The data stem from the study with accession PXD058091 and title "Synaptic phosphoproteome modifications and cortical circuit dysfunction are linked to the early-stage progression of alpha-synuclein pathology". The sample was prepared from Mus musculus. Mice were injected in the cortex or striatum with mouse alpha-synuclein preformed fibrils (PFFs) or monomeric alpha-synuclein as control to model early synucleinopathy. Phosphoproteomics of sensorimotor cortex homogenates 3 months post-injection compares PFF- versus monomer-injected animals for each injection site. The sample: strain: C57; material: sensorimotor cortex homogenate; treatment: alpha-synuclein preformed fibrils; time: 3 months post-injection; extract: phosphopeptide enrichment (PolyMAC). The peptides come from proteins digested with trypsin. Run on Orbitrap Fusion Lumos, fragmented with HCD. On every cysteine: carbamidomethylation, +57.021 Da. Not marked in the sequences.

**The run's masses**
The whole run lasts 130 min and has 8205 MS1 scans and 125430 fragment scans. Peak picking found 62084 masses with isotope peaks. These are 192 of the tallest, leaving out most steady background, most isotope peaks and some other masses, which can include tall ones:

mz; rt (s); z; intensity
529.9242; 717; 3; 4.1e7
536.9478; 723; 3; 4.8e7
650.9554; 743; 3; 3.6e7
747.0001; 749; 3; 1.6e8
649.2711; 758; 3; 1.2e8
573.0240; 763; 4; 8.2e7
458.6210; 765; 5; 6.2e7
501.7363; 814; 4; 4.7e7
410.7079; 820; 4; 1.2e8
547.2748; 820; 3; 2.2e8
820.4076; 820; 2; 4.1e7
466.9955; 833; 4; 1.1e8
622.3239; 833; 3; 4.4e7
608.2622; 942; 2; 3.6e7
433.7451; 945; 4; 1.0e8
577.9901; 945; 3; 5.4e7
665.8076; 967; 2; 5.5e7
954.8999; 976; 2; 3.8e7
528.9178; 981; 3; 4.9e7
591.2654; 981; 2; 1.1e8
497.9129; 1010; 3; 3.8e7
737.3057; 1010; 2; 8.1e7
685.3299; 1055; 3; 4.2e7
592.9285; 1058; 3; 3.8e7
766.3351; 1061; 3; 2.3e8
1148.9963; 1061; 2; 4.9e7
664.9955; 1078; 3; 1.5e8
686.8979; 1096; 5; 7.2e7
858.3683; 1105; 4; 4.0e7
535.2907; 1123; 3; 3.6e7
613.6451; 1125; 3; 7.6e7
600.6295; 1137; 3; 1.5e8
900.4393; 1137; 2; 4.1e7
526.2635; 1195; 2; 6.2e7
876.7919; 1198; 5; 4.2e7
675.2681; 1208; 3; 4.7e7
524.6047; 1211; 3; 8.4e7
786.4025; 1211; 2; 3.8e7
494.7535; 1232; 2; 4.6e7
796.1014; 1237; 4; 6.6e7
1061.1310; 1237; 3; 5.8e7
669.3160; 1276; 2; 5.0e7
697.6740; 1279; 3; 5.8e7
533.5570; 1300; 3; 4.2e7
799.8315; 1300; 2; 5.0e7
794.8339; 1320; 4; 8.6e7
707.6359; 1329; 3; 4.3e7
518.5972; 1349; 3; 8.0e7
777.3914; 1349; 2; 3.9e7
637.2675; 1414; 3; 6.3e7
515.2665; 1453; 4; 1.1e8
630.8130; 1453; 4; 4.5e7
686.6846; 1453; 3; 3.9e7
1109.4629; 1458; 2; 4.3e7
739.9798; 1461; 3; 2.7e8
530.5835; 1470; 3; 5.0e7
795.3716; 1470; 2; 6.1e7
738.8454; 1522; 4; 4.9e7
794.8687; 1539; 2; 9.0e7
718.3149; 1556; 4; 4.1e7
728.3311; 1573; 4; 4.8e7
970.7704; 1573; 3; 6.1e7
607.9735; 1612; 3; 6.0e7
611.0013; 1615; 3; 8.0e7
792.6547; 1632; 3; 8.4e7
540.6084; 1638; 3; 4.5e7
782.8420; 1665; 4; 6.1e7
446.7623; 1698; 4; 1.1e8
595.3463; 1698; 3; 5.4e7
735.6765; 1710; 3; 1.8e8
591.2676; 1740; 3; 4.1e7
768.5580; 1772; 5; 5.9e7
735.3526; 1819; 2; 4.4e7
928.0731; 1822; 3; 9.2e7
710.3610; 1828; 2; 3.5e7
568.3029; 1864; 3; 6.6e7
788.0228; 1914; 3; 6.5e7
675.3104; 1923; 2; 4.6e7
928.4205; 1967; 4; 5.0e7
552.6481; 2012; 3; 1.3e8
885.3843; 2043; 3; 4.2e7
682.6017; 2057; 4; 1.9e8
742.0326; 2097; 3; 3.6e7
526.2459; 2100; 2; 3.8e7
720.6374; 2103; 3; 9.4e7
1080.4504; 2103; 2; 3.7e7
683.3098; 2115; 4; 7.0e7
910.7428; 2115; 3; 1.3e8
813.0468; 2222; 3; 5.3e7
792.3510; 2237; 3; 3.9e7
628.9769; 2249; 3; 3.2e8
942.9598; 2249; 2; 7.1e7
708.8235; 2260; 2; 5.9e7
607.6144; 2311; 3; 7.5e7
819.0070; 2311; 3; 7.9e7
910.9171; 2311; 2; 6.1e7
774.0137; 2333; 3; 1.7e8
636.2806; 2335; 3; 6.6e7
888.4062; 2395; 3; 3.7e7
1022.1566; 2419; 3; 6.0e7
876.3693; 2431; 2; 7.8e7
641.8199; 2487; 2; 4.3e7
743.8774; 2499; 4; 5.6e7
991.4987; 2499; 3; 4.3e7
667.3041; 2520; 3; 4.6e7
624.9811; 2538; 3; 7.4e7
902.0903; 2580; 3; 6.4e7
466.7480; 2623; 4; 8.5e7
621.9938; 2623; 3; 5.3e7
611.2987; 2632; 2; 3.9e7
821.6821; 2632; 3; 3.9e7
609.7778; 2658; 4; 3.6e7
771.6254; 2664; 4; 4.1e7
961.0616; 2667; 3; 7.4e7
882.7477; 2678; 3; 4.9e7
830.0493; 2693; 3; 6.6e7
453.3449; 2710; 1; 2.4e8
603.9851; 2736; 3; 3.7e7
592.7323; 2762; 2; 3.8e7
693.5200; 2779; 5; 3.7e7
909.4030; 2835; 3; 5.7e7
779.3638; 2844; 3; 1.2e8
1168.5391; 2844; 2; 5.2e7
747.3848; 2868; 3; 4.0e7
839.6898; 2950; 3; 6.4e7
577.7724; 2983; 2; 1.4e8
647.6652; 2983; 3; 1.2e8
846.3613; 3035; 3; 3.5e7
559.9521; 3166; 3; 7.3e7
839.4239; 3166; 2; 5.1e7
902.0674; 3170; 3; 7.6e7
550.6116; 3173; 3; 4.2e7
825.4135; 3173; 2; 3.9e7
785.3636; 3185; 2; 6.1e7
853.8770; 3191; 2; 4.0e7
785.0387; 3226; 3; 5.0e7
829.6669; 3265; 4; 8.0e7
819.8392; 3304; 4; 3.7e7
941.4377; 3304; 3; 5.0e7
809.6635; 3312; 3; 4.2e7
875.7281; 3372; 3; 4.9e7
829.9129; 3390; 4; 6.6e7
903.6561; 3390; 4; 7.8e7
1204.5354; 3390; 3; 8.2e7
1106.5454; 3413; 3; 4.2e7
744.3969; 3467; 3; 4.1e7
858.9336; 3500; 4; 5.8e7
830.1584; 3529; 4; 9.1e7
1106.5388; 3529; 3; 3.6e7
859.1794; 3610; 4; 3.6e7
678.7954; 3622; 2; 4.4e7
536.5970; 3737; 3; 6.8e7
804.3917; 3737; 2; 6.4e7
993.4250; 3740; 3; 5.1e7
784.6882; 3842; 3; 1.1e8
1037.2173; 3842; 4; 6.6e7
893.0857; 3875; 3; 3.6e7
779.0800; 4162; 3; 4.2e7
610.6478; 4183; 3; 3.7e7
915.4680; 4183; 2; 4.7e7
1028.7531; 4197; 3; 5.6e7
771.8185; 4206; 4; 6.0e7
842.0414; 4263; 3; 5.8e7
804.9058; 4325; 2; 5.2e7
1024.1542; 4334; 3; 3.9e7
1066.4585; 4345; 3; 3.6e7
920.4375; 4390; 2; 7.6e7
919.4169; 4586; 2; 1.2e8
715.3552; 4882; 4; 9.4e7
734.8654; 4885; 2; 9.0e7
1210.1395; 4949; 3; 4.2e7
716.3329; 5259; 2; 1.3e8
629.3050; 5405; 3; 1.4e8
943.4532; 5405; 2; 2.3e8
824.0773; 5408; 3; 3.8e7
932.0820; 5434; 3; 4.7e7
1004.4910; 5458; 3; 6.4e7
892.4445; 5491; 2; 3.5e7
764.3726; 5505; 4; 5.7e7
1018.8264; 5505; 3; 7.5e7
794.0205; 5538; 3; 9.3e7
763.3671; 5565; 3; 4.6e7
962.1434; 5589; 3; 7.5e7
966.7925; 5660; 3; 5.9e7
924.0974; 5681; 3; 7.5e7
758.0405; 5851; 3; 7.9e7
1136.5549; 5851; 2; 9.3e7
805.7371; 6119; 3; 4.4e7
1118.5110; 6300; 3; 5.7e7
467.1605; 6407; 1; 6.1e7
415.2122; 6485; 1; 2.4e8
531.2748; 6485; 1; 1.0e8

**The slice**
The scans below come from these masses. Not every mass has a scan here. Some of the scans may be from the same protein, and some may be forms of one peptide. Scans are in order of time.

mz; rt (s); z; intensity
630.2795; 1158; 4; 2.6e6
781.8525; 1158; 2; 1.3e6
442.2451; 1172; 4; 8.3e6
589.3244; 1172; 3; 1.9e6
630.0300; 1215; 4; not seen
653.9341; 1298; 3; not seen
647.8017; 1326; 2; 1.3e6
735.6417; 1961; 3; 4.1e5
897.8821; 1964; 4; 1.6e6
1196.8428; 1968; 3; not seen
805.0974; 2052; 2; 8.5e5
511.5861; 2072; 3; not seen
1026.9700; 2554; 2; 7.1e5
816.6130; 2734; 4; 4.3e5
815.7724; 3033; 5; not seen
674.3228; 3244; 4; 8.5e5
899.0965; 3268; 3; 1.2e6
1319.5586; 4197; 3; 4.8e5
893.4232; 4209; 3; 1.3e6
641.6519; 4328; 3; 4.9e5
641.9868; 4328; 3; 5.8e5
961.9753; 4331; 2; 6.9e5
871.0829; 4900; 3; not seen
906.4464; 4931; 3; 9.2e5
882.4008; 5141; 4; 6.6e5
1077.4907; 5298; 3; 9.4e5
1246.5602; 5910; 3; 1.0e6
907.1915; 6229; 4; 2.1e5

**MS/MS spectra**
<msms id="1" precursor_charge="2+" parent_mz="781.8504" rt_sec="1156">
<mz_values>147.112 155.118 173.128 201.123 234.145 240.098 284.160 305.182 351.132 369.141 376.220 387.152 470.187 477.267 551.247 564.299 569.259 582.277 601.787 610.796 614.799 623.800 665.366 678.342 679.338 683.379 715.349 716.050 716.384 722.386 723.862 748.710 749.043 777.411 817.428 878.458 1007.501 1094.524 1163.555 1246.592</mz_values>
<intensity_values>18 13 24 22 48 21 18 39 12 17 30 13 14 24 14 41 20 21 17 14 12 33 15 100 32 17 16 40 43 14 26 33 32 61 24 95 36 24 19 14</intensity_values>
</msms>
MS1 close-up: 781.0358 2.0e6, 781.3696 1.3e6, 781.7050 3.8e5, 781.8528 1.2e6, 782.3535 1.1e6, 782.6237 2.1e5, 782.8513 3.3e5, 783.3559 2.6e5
Hits: {"LSTS(ph)SETVNSTAASK": "75%", "LST(ph)SSETVNSTAASK": "15%", "LSTSS(ph)ETVNSTAASK": "5%"}
Positional isomers that this scan does not fully resolve.
Ion assignments, assuming the first: y1 (147.112) | y2 (234.145) | y3 (305.182) | y4 (376.220) | y5 (477.267) | y6 (564.299) | y7 (678.342) | y8 (777.411) | y9 (878.458) | y10 (1007.501) | y11 (1094.524) | b2 (201.123) | y12-H3PO4 (1163.555) | y12-H3PO4^2 (582.277) | b3-H2O (284.160) | a2 (173.128)

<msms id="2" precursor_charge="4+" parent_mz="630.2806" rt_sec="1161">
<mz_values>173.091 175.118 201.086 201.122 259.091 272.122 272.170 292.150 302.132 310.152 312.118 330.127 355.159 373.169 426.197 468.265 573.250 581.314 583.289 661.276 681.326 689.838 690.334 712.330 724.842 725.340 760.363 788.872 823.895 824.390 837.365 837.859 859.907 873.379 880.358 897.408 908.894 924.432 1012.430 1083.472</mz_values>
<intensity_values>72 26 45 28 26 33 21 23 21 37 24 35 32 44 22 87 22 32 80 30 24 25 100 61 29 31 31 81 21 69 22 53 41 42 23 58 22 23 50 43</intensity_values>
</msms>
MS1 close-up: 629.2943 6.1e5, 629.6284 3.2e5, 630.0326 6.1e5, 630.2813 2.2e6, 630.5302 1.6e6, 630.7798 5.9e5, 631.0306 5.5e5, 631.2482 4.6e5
Hits: {"GDVTAEEAAGAS(ph)PAKANGQEN(deam)GHVR as its M+1 isotope": "80%"}
Ion assignments: y1 (175.118) | y4 (468.265) | y5 (583.289) | y5^2 (292.150) | y6 (712.330) | y8 (897.408) | y13^2 (689.838) | y16^2 (837.365) | b3 (272.122) | b4 (373.169) | b6 (573.250) | y13-NH3^2 (681.326) | y17-H3PO4^2 (823.895) | b4-H2O (355.159) | b5-H2O (426.197) | int TAE (302.132) | int AEE-H2O (312.118) | int AEE (330.127) | y13^2 isotope (690.334) | y17-H3PO4^2 isotope (824.390)

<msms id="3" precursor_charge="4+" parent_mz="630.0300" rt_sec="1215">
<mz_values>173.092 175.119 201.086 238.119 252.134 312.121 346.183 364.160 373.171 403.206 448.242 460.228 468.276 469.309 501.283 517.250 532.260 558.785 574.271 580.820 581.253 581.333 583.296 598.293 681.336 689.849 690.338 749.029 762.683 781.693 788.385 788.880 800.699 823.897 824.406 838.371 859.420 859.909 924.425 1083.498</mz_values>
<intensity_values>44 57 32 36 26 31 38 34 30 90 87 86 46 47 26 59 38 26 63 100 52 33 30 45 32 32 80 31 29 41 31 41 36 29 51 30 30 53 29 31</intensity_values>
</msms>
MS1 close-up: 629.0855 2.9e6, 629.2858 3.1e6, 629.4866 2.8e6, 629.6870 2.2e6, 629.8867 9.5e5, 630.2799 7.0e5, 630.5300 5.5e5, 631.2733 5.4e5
Hits: {"AHS(ph)CRWRFPARPGT(ph)TGGGGGGGR as its M+2 isotope": "35%", "AHS(ph)CRWRFPARPGTT(ph)GGGGGGGR as its M+2 isotope": "35%", "AHSCRWRFPARPGT(ph)T(ph)GGGGGGGR as its M+2 isotope": "15%"}
Positional isomers that this scan does not fully resolve.
Ion assignments, assuming the first: y1 (175.119) | y4 (346.183) | y5 (403.206) | y6 (460.228) | y7 (517.250) | y8 (574.271)

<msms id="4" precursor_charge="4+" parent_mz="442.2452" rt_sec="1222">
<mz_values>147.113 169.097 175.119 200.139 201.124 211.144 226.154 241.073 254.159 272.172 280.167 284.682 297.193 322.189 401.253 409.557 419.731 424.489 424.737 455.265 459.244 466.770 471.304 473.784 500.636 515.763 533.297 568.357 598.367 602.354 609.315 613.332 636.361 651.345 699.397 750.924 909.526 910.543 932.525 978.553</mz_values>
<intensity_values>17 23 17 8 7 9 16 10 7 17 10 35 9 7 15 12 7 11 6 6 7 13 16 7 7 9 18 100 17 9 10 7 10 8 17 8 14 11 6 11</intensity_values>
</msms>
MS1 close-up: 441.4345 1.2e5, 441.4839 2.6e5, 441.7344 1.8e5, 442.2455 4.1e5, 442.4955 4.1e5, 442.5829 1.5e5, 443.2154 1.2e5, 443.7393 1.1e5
Hits: {"APPAKPKS(ph)PLMPAKPR": "99%"}
Ion assignments: y1 (175.119) | y2 (272.172) | y4 (471.304) | y5 (568.357) | y5^2 (284.682) | y6 (699.397) | y8 (909.526) | y8^2 (455.265) | y11^2 (651.345) | y14^3 (533.297) | b2 (169.097) | y2-H2O (254.159) | y9-H3PO4 (978.553) | y11-H3PO4^2 (602.354) | int AK (200.139) | int PL (211.144) | int KP (226.154) | int PAK (297.193)

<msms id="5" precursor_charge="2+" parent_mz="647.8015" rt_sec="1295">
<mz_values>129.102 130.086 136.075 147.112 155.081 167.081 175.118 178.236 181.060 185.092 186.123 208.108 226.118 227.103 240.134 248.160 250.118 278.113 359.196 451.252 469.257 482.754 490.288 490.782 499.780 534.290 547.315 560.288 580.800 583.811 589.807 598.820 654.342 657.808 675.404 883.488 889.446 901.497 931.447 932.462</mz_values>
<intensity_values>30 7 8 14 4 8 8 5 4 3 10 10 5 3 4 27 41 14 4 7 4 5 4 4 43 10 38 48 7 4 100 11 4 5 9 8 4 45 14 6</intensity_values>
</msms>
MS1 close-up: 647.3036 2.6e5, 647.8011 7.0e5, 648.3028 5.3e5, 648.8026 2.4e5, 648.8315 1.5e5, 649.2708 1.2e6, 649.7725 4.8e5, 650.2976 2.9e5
Hits: {"(ac)-SS(ph)PPEGKLETK": "95%"}
Ion assignments: y1 (147.112) | y2 (248.160) | y4 (490.288) | y6 (675.404) | y8 (901.497) | y8^2 (451.252) | y9^2 (499.780) | y1-H2O (129.102) | y1-NH3 (130.086) | y3-H2O (359.196) | y8-H2O (883.488) | y10-H3PO4^2 (534.290) | int PEGKLE (654.342)

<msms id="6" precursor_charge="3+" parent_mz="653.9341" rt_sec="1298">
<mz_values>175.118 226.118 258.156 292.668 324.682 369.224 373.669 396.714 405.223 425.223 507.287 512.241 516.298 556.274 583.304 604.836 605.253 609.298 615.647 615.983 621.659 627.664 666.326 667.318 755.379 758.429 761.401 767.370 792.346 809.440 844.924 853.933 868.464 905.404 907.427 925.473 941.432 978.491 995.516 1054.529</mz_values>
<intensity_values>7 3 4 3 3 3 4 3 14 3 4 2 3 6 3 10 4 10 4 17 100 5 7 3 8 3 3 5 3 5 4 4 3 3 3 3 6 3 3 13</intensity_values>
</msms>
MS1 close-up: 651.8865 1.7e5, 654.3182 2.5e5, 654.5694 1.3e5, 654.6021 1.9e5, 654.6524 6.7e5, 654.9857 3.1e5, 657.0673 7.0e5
Hits: {"RAS(ph)QSS(ph)LESSTGPSYSR": "35%", "RAS(ph)QS(ph)SLESSTGPSYSR": "35%", "RASQS(ph)S(ph)LESSTGPSYSR": "15%"}
Positional isomers that this scan does not fully resolve.
Ion assignments, assuming the first: y1 (175.118) | y4 (512.241) | y5 (609.298) | y6 (666.326) | y7 (767.370) | y9 (941.432) | b4-H3PO4 (425.223) | b7-H3PO4 (792.346)

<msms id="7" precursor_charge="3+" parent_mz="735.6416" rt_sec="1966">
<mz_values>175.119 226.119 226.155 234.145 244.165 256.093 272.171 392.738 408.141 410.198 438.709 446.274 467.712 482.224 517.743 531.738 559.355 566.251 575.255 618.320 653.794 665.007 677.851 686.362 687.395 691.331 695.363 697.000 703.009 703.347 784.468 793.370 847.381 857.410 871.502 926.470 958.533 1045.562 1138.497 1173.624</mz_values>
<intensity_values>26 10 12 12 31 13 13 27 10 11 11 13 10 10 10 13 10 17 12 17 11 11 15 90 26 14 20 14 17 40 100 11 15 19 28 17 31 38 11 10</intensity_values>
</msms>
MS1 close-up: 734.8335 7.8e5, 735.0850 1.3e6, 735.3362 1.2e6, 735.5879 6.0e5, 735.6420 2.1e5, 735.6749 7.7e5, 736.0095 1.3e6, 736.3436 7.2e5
Hits: {"KTSS(ph)MSEVHTDEPEDFASK": "15%", "KTSSMS(ph)EVHTDEPEDFASK": "15%", "KT(ph)SSMSEVHTDEPEDFASK": "15%", "KTS(ph)SMSEVHTDEPEDFASK": "10%"}
Positional isomers that this scan does not fully resolve.
Ion assignments, assuming the first: y2 (234.145) | y7 (793.370) | y10 (1138.497)

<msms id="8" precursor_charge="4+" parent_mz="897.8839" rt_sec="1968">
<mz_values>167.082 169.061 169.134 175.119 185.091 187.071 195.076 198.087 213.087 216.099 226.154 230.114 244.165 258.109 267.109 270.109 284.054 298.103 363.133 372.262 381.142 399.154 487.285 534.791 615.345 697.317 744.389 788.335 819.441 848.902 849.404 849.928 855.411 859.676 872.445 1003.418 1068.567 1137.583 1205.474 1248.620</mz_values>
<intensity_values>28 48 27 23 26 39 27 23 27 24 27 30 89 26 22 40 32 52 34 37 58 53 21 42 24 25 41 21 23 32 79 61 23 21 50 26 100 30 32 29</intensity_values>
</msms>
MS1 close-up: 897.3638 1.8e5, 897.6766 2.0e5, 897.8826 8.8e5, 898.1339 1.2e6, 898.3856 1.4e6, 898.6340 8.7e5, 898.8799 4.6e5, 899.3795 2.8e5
Hits: {"EGETQSGTFEHESQSDFQNSQS(ph)PVQEQDKPK": "65%", "EGETQSGTFEHES(ph)QSDFQNSQSPVQEQDKPK": "5%", "EGETQSGTFEHESQS(ph)DFQNSQSPVQEQDKPK": "5%", "EGETQSGTFEHESQSDFQNS(ph)QSPVQEQDKPK": "5%"}
Positional isomers that this scan does not fully resolve.
Ion assignments, assuming the first: y2 (244.165) | y3 (372.262) | y4 (487.285) | y5 (615.345) | y6 (744.389) | y7 (872.445) | y9 (1068.567) | y9^2 (534.791) | b2 (187.071) | y2-H2O (226.154) | y10-H3PO4 (1137.583) | b2-H2O (169.061) | b3-H2O (298.103) | b4-H2O (399.154) | int QS-H2O (198.087) | int QS (216.099) | int TQ (230.114) | int QE (258.109) | int EH (267.109) | int PVQEQD (697.317)

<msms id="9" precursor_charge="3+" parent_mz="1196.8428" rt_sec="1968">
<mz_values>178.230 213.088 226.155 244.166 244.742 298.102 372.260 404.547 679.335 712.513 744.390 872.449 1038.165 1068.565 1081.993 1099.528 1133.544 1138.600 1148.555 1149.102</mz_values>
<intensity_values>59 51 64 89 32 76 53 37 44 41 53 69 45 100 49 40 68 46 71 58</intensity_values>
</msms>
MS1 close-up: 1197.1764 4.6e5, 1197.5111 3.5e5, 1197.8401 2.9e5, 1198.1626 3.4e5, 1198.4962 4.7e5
Hits: {"EGETQSGTFEHESQSDFQNSQS(ph)PVQEQDKPK": "30%", "EGETQS(ph)GTFEHESQSDFQNSQSPVQEQDKPK": "5%", "EGETQSGTFEHESQSDFQNS(ph)QSPVQEQDKPK": "5%"}
Positional isomers that this scan does not fully resolve.
Ion assignments, assuming the first: y2 (244.166) | y3 (372.260) | y6 (744.390) | y7 (872.449) | y9 (1068.565) | y2-H2O (226.155) | b3-H2O (298.102)

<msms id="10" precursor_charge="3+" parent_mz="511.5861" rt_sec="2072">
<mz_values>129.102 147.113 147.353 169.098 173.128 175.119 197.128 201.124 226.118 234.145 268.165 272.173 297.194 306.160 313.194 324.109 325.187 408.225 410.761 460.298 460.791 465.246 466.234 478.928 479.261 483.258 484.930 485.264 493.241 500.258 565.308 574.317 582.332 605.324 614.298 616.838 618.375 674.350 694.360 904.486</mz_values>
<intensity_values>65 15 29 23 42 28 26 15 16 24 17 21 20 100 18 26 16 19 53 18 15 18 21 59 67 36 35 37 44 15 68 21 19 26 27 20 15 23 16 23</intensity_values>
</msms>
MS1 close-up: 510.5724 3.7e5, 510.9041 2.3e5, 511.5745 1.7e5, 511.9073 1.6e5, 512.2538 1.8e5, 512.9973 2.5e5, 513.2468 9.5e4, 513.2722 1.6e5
Hits: {"RS(ph)PIPLDRPDMR": "90%"}
Ion assignments: y1 (175.119) | y2 (306.160) | y5 (674.350) | y8^2 (500.258) | y10^2 (605.324) | b2 (324.109) | b10^2 (614.298) | b10-H3PO4^2 (565.308) | precursor-H3PO4^3 (478.928) | precursor-H3PO4^3 isotope (479.261)

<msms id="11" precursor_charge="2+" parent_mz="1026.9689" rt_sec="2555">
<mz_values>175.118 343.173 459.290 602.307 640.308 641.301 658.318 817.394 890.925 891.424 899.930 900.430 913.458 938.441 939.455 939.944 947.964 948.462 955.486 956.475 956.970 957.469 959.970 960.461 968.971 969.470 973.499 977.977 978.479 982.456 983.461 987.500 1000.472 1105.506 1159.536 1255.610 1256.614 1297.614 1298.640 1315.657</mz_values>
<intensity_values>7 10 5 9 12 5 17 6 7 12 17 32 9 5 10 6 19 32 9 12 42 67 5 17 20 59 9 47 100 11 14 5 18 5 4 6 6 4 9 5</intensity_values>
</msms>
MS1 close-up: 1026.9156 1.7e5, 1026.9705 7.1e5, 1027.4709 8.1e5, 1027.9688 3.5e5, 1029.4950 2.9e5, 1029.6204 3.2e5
Hits: {"RGES(ph)LDNLDSQRPGSWR": "65%", "RGESLDNLDS(ph)QRPGSWR": "25%"}
Positional isomers that this scan does not fully resolve.
Ion assignments, assuming the first: y1 (175.118) | y5 (602.307) | y8 (973.499) | y11 (1315.657) | b3 (343.173) | y8-H2O (955.486) | y8-NH3 (956.475) | y11-NH3 (1298.640) | y16-H3PO4^2 (899.930) | b6-H3PO4 (640.308) | b9-H3PO4 (982.456) | b16-H3PO4^2 (890.925) | precursor-H3PO4^2 (977.977) | b16-H3PO4^2 isotope (891.424) | y16-H3PO4^2 isotope (900.430) | precursor-H3PO4^2 isotope (978.479)

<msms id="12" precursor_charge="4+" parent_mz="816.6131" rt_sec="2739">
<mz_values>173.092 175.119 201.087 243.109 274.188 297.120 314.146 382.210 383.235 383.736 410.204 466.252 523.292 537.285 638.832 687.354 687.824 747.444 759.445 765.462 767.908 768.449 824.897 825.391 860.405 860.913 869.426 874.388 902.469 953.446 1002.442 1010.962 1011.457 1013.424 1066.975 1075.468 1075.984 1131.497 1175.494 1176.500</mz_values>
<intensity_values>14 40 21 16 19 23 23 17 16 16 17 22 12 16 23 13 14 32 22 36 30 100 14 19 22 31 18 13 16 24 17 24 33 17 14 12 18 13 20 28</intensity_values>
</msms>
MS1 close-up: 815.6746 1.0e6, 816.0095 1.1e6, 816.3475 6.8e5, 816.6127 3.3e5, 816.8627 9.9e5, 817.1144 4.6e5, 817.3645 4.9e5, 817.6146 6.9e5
Hits: {"QNALLFAEEEDGEAGAEDKRS(ph)QEEAPGHR": "90%"}
Ion assignments: y1 (175.119) | y4 (466.252) | y5 (537.285) | y11^2 (687.824) | y18^2 (1002.442) | b2 (243.109) | b3 (314.146) | y11-H3PO4^2 (638.832) | y15-H3PO4^2 (824.897) | y16-H3PO4^2 (860.405) | y18-H3PO4^2 (953.446) | y19-H3PO4^2 (1010.962) | y20-H3PO4^2 (1075.468) | b3-NH3 (297.120) | b4-NH3 (410.204) | b5-NH3 (523.292) | y16-H3PO4^2 isotope (860.913) | y19-H3PO4^2 isotope (1011.457)

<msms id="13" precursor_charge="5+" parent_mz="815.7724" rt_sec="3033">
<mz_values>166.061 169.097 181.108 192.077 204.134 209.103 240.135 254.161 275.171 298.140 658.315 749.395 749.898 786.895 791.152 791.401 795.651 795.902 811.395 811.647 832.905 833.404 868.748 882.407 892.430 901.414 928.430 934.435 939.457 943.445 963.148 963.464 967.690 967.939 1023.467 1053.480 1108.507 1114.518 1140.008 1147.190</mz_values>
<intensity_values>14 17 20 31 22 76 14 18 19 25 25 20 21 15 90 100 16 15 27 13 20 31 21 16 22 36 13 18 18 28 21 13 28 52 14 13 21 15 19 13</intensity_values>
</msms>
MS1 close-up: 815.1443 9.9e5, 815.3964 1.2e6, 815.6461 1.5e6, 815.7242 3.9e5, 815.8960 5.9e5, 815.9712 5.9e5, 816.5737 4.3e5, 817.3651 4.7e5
Hits: {"AHPAEMPKEDSTTFANREDSVVAETQLAS(ph)HSPEEQR": "20%", "AHPAEMPKEDSTTFANREDSVVAETQLASHS(ph)PEEQR": "10%", "AHPAEMPKEDSTTFANREDS(ph)VVAETQLASHSPEEQR": "10%", "AHPAEMPKEDS(ph)TTFANREDSVVAETQLASHSPEEQR": "5%"}
Positional isomers that this scan does not fully resolve.
Ion assignments, assuming the first: y5 (658.315) | y7 (882.407) | y29^3 (1114.518) | b2 (209.103) | a2 (181.108)

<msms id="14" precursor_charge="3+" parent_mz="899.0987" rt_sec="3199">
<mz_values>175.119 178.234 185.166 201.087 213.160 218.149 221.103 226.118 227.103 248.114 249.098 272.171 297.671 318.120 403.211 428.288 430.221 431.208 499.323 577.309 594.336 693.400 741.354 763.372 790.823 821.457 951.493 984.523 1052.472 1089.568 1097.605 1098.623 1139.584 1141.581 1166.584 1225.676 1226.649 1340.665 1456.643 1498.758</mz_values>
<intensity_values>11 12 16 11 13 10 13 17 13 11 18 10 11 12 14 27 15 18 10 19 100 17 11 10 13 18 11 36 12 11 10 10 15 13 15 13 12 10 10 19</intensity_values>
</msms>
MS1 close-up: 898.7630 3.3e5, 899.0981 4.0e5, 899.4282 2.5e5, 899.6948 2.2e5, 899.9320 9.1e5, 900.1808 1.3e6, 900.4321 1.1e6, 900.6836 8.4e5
Hits: {"QHS(ph)LPSSEHLGTDGALYQVPPQPR as its M+1 isotope": "40%", "QHSLPS(ph)SEHLGTDGALYQVPPQPR as its M+1 isotope": "25%", "QHSLPSS(ph)EHLGTDGALYQVPPQPR as its M+1 isotope": "20%"}
Positional isomers that this scan does not fully resolve.
Ion assignments, assuming the first: y1 (175.119) | y2 (272.171) | y5 (594.336) | y5^2 (297.671) | y6 (693.400) | y7 (821.457) | y8 (984.523) | y9 (1097.605) | y11 (1225.676) | y14 (1498.758) | y5-NH3 (577.309) | b2-H2O (248.114) | b2-NH3 (249.098) | b15-NH3^2 (790.823) | int PQ (226.118)

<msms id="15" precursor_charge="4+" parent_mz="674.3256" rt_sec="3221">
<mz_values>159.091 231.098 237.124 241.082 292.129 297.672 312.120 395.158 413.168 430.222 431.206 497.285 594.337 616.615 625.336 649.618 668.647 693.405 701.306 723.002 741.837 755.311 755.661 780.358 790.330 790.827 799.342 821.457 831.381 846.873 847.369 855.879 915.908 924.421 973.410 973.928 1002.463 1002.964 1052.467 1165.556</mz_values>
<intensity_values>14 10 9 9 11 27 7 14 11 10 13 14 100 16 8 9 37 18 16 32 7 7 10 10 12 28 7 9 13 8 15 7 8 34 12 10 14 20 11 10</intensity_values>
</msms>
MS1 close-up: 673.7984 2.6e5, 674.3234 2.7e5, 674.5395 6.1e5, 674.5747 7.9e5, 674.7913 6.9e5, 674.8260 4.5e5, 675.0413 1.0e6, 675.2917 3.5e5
Hits: {"QHS(ph)LPSSEHLGTDGALYQVPPQPR": "25%", "QHSLPS(ph)SEHLGTDGALYQVPPQPR": "25%", "QHSLPSS(ph)EHLGTDGALYQVPPQPR": "20%", "QHSLPSSEHLGT(ph)DGALYQVPPQPR": "10%"}
Positional isomers that this scan does not fully resolve.
Ion assignments, assuming the first: y4 (497.285) | y5 (594.337) | y5^2 (297.672) | y6 (693.405) | y7 (821.457) | b15^2 (799.342) | b16^2 (855.879) | b14-NH3^2 (755.311) | b15-H2O^2 (790.330) | b15-NH3^2 (790.827) | b16-H2O^2 (846.873) | b16-NH3^2 (847.369)

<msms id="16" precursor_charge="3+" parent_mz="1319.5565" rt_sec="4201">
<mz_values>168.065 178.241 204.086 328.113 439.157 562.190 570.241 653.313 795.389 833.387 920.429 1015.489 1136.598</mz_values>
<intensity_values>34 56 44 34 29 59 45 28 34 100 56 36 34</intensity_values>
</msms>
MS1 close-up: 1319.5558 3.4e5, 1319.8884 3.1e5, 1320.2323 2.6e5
Hits: {"APS(ph)PEPPTEEVAAETNSTPDDLEAQDALS(ph)PETTEEK as its M+1 isotope": "25%", "APS(ph)PEPPTEEVAAETNST(ph)PDDLEAQDALSPETTEEK as its M+1 isotope": "15%", "APS(ph)PEPPTEEVAAETNS(ph)TPDDLEAQDALSPETTEEK as its M+1 isotope": "5%"}
Positional isomers that this scan does not fully resolve.
Ion assignments, assuming the first: y7 (833.387) | b5 (562.190) | y9-H3PO4 (1015.489) | int PDD (328.113) | int PDDLE (570.241) | int PPTEEV (653.313)

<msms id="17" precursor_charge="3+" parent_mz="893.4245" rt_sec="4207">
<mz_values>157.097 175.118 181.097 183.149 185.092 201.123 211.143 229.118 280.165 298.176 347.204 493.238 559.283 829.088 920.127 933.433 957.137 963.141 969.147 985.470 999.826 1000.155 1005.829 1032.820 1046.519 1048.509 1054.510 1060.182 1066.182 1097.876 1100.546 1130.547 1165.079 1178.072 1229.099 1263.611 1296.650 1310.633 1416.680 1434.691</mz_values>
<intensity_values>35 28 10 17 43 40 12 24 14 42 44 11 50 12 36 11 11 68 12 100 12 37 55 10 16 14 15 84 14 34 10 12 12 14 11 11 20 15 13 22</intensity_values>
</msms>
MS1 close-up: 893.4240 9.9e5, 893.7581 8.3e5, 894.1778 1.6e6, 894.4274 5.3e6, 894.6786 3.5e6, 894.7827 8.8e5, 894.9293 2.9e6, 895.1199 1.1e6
Hits: {"EVIATEDVASLSS(ph)PTLPSSSLSHDR": "30%", "EVIAT(ph)EDVASLSSPTLPSSSLSHDR": "15%", "EVIATEDVASLS(ph)SPTLPSSSLSHDR": "10%", "EVIATEDVAS(ph)LSSPTLPSSSLSHDR": "5%"}
Positional isomers that this scan does not fully resolve.
Ion assignments, assuming the first: y1 (175.118) | y9 (985.470) | y9^2 (493.238) | y12 (1296.650) | b2 (229.118) | a2 (201.123) | int LPS-H2O (280.165) | int LPS (298.176)

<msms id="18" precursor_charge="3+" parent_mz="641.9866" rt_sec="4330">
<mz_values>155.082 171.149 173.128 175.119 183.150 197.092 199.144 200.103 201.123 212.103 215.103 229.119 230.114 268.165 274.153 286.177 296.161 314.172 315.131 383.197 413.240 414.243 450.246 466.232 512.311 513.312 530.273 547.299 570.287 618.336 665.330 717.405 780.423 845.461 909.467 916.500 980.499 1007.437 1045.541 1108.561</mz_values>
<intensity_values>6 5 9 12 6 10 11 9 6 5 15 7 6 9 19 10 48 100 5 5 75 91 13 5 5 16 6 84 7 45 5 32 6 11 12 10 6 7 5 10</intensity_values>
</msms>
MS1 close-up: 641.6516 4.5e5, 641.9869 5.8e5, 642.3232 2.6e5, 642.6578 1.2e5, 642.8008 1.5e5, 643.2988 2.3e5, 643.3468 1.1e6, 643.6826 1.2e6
Hits: {"AASTLGS(ph)PLEAQVAPGFAR as its M+1 isotope": "80%", "AAST(ph)LGSPLEAQVAPGFAR as its M+1 isotope": "10%", "AAS(ph)TLGSPLEAQVAPGFAR as its M+1 isotope": "5%"}
Positional isomers that this scan does not fully resolve.
Ion assignments, assuming the first: y1 (175.119) | y4 (450.246) | y5 (547.299) | y5^2 (274.153) | y6 (618.336) | y7 (717.405) | y8 (845.461) | y9 (916.500) | y10 (1045.541) | b3 (230.114) | b10 (1007.437) | y5-NH3 (530.273) | b3-H2O (212.103) | b7-H3PO4 (570.287) | b9-H3PO4 (780.423) | b10-H3PO4 (909.467) | b11-H3PO4 (980.499) | b12-H3PO4 (1108.561) | int VAP (268.165) | int LEA-H2O (296.161) | int LEA (314.172)

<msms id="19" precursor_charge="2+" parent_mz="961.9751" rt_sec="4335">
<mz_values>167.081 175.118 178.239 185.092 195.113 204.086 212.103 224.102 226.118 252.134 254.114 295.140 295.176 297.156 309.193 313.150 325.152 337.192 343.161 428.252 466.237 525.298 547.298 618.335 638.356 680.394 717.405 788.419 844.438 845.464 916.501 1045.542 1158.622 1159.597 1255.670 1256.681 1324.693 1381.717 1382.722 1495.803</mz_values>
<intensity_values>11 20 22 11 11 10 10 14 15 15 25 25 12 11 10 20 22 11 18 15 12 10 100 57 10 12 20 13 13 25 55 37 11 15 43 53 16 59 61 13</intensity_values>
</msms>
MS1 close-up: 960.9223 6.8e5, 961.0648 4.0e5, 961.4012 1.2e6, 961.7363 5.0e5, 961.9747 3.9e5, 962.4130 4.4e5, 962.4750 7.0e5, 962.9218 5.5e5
Hits: {"AASTLGS(ph)PLEAQVAPGFAR": "99%"}
Ion assignments: y1 (175.118) | y5 (547.298) | y6 (618.335) | y7 (717.405) | y8 (845.464) | y9 (916.501) | y10 (1045.542) | y11 (1158.622) | y12 (1255.670) | y13-H3PO4 (1324.693) | y14-H3PO4 (1381.717) | b3-H2O (212.103) | b4-H2O (313.150) | int APG (226.118) | y12 isotope (1256.681) | y14-H3PO4 isotope (1382.722)

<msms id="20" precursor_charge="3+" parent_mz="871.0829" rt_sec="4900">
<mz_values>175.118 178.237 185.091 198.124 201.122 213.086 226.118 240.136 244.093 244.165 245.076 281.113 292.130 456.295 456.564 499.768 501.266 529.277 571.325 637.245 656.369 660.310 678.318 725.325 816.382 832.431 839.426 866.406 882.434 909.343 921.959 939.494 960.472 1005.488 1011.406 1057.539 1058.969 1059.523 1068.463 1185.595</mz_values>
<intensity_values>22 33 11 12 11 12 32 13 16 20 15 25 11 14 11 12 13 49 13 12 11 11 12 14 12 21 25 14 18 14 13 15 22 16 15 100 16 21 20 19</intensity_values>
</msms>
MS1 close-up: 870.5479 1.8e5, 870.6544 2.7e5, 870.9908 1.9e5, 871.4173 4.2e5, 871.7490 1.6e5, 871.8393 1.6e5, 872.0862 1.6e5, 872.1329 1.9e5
Hits: {"VCS(ph)PIISGLYQGAGAPGAGGFGAQAPK": "75%", "VCSPIISGLY(ph)QGAGAPGAGGFGAQAPK": "10%"}
Positional isomers that this scan does not fully resolve.
Ion assignments, assuming the first: y2 (244.165) | y6 (571.325) | y9 (832.431) | y11 (960.472) | y12 (1057.539) | y12^2 (529.277) | y14 (1185.595) | b5 (637.245) | int GAP (226.118)

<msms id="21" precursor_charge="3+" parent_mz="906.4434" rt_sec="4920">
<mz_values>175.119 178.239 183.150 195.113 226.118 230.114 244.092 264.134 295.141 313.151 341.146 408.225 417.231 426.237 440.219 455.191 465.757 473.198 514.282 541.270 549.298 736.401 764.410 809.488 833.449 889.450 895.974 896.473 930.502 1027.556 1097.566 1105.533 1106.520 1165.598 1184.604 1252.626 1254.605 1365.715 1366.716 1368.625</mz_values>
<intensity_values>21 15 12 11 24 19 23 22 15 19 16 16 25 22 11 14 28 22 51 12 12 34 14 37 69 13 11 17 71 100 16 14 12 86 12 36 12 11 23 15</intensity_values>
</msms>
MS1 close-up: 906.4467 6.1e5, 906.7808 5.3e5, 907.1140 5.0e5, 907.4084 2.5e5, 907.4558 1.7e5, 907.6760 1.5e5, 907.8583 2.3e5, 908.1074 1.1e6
Hits: {"DQTGALGPAPGASILSSS(ph)PPPPSTLYR": "40%", "DQTGALGPAPGASILS(ph)SSPPPPSTLYR": "30%", "DQTGALGPAPGASILSS(ph)SPPPPSTLYR": "15%"}
Positional isomers that this scan does not fully resolve.
Ion assignments, assuming the first: y1 (175.119) | y6 (736.401) | y7 (833.449) | y7^2 (417.231) | y8 (930.502) | y8^2 (465.757) | y9 (1027.556) | y9^2 (514.282) | y12 (1368.625) | b2 (244.092) | b5 (473.198) | y7-H2O^2 (408.225) | b5-H2O (455.191) | b13-H2O (1105.533) | b13-NH3 (1106.520) | int PP (195.113) | int GPA (226.118) | int QT (230.114) | int PGAS (313.151) | int PGASI (426.237)

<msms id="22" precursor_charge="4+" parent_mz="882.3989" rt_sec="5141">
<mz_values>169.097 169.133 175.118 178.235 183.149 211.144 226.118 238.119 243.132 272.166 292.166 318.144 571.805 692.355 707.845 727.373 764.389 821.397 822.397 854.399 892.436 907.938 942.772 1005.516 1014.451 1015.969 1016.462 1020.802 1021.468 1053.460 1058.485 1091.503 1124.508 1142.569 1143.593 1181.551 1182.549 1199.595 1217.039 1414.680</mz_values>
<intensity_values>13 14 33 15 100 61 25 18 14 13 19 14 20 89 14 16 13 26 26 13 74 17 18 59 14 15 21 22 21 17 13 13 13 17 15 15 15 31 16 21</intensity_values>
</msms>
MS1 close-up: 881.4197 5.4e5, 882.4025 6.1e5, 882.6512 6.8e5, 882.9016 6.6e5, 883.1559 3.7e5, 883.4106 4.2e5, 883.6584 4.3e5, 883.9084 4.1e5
Hits: {"AS(ph)PLYATYKADSFSEGDDLSQGHLAEPCFLR as its M+1 isotope": "35%", "ASPLYATYKADS(ph)FSEGDDLSQGHLAEPCFLR as its M+1 isotope": "35%", "ASPLYAT(ph)YKADSFSEGDDLSQGHLAEPCFLR as its M+1 isotope": "5%"}
Positional isomers that this scan does not fully resolve.
Ion assignments, assuming the first: y1 (175.118) | y5 (692.355) | y6 (821.397) | y7 (892.436) | y8 (1005.516) | y9 (1142.569) | y10 (1199.595) | y12 (1414.680) | y12^2 (707.845) | y13^2 (764.389) | y16^2 (907.938) | y18^2 (1015.969) | y20-NH3^2 (1124.508) | y22-H2O^2 (1217.039) | b3-H3PO4 (238.119) | int PL-CO (183.149) | int PL (211.144) | int YK (292.166) | y6 isotope (822.397) | y18^2 isotope (1016.462)

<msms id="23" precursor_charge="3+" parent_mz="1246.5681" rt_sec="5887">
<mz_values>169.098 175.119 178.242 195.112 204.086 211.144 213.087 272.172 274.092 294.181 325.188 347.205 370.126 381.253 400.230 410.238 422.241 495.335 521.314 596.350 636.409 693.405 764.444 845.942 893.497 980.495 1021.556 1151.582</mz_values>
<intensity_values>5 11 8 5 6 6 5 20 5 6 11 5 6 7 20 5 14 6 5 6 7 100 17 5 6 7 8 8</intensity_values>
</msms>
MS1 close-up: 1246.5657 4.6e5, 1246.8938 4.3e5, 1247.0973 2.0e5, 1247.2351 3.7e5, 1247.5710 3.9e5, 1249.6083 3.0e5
Hits: {"VVNPLIGLLGEYGGDS(ph)DYEEEEEEEQAPPVQPR": "65%", "VVNPLIGLLGEYGGDSDY(ph)EEEEEEEQAPPVQPR": "10%", "VVNPLIGLLGEY(ph)GGDSDYEEEEEEEQAPPVQPR": "10%"}
Positional isomers that this scan does not fully resolve.
Ion assignments, assuming the first: y1 (175.119) | y2 (272.172) | y3 (400.230) | y5 (596.350) | y6 (693.405) | y6^2 (347.205) | y7 (764.444) | y9 (1021.556) | b4 (410.238) | b6 (636.409) | int AP (169.098) | int PP (195.112) | int PL (211.144) | int PPV (294.181) | int NPL (325.188) | int PLIG (381.253) | int PPVQ (422.241)

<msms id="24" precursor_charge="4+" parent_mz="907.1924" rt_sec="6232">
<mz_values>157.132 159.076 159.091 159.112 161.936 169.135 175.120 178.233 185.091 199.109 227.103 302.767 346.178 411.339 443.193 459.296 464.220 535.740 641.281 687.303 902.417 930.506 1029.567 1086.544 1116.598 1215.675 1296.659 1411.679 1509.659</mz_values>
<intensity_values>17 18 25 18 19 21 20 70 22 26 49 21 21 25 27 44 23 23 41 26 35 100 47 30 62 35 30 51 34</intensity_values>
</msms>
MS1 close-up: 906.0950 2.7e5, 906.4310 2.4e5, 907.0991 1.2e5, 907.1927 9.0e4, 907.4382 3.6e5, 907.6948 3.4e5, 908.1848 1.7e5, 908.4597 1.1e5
Hits: {"TGS(ph)ESSRPNTALLDPSSPEFSAVVSVGDWLQAIK": "30%", "TGSES(ph)SRPNTALLDPSSPEFSAVVSVGDWLQAIK": "25%", "TGSESS(ph)RPNTALLDPSSPEFSAVVSVGDWLQAIK": "25%"}
Positional isomers that this scan does not fully resolve.
Ion assignments, assuming the first: y4 (459.296) | y8 (930.506) | y9 (1029.567) | y10 (1116.598) | y11 (1215.675) | b2 (159.076) | b12^2 (641.281) | b14 (1509.659) | b7-H3PO4 (687.303) | b11-H3PO4^2 (535.740) | b13-H3PO4 (1296.659) | b14-H3PO4 (1411.679) | int PS (185.091) | int PE-CO (199.109) | int PE (227.103) | Imm-W (159.091)

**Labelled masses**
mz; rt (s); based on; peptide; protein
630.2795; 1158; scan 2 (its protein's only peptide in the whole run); GDVTAEEAAGAS(ph)PAKANGQEN(deam)GHVR as its M+1 isotope (uncertain); Marcksl1, if the peptide is right (rests on one peptide)
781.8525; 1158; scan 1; LSTS(ph)SETVNSTAASK (site uncertain); Nyap2
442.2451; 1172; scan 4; APPAKPKS(ph)PLMPAKPR; Mobp
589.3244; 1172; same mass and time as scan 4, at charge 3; APPAKPKS(ph)PLMPAKPR; Mobp
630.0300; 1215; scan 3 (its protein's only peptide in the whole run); AHS(ph)CRWRFPARPGT(ph)TGGGGGGGR as its M+2 isotope (site uncertain); Kmt2a (rests on one peptide)
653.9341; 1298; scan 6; RAS(ph)QSS(ph)LESSTGPSYSR (site uncertain); Rims2
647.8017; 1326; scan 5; (ac)-SS(ph)PPEGKLETK; Dap
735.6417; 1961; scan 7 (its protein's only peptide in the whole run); KTSS(ph)MSEVHTDEPEDFASK (only a guess); Slc8a3, if the peptide is right (rests on one peptide)
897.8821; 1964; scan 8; EGETQSGTFEHESQSDFQNSQS(ph)PVQEQDKPK (uncertain); Rbm6, if the peptide is right
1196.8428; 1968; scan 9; EGETQSGTFEHESQSDFQNSQS(ph)PVQEQDKPK (only a guess); Rbm6, if the peptide is right
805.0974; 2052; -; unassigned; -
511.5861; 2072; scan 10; RS(ph)PIPLDRPDMR; Rims2
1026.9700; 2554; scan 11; RGES(ph)LDNLDSQRPGSWR (site uncertain); Lmo7
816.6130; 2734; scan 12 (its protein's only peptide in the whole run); QNALLFAEEEDGEAGAEDKRS(ph)QEEAPGHR; Vgf (rests on one peptide)
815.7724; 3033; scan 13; AHPAEMPKEDSTTFANREDSVVAETQLAS(ph)HSPEEQR (only a guess); Lmo7, if the peptide is right
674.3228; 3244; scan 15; QHS(ph)LPSSEHLGTDGALYQVPPQPR (site uncertain); Nckipsd
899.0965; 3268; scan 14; QHS(ph)LPSSEHLGTDGALYQVPPQPR as its M+1 isotope (site uncertain); Nckipsd
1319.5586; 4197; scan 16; APS(ph)PEPPTEEVAAETNSTPDDLEAQDALS(ph)PETTEEK as its M+1 isotope (only a guess); Nckipsd, if the peptide is right
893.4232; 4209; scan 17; EVIATEDVASLSS(ph)PTLPSSSLSHDR (only a guess); Lmo7, if the peptide is right
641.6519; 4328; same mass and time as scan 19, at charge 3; AASTLGS(ph)PLEAQVAPGFAR; Begain
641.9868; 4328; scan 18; AASTLGS(ph)PLEAQVAPGFAR as its M+1 isotope (site uncertain); Begain
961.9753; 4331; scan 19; AASTLGS(ph)PLEAQVAPGFAR; Begain
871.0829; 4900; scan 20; VCS(ph)PIISGLYQGAGAPGAGGFGAQAPK (site uncertain); Hspa1a
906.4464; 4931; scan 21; DQTGALGPAPGASILSSS(ph)PPPPSTLYR (site uncertain); Nyap2
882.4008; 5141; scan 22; AS(ph)PLYATYKADSFSEGDDLSQGHLAEPCFLR as its M+1 isotope (only a guess); Begain, if the peptide is right
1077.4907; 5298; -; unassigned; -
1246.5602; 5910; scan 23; VVNPLIGLLGEYGGDS(ph)DYEEEEEEEQAPPVQPR (site uncertain); Rbm6
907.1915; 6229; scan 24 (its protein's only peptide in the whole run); TGS(ph)ESSRPNTALLDPSSPEFSAVVSVGDWLQAIK (site uncertain); Epha4 (rests on one peptide)

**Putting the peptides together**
- Scans 1 and 21: 2 peptides of Neuronal tyrosine-phosphorylated phosphoinositide-3-kinase adapter 2 (Nyap2, Q8BM65). These scans cover residues 151-165 and 425-451 of its 682 residues.
- Scans 6 and 10: 2 peptides of Regulating synaptic membrane exocytosis protein 2 (Rims2, Q9EQZ7). These scans cover residues 478-489 and 1513-1529 of its 1530 residues.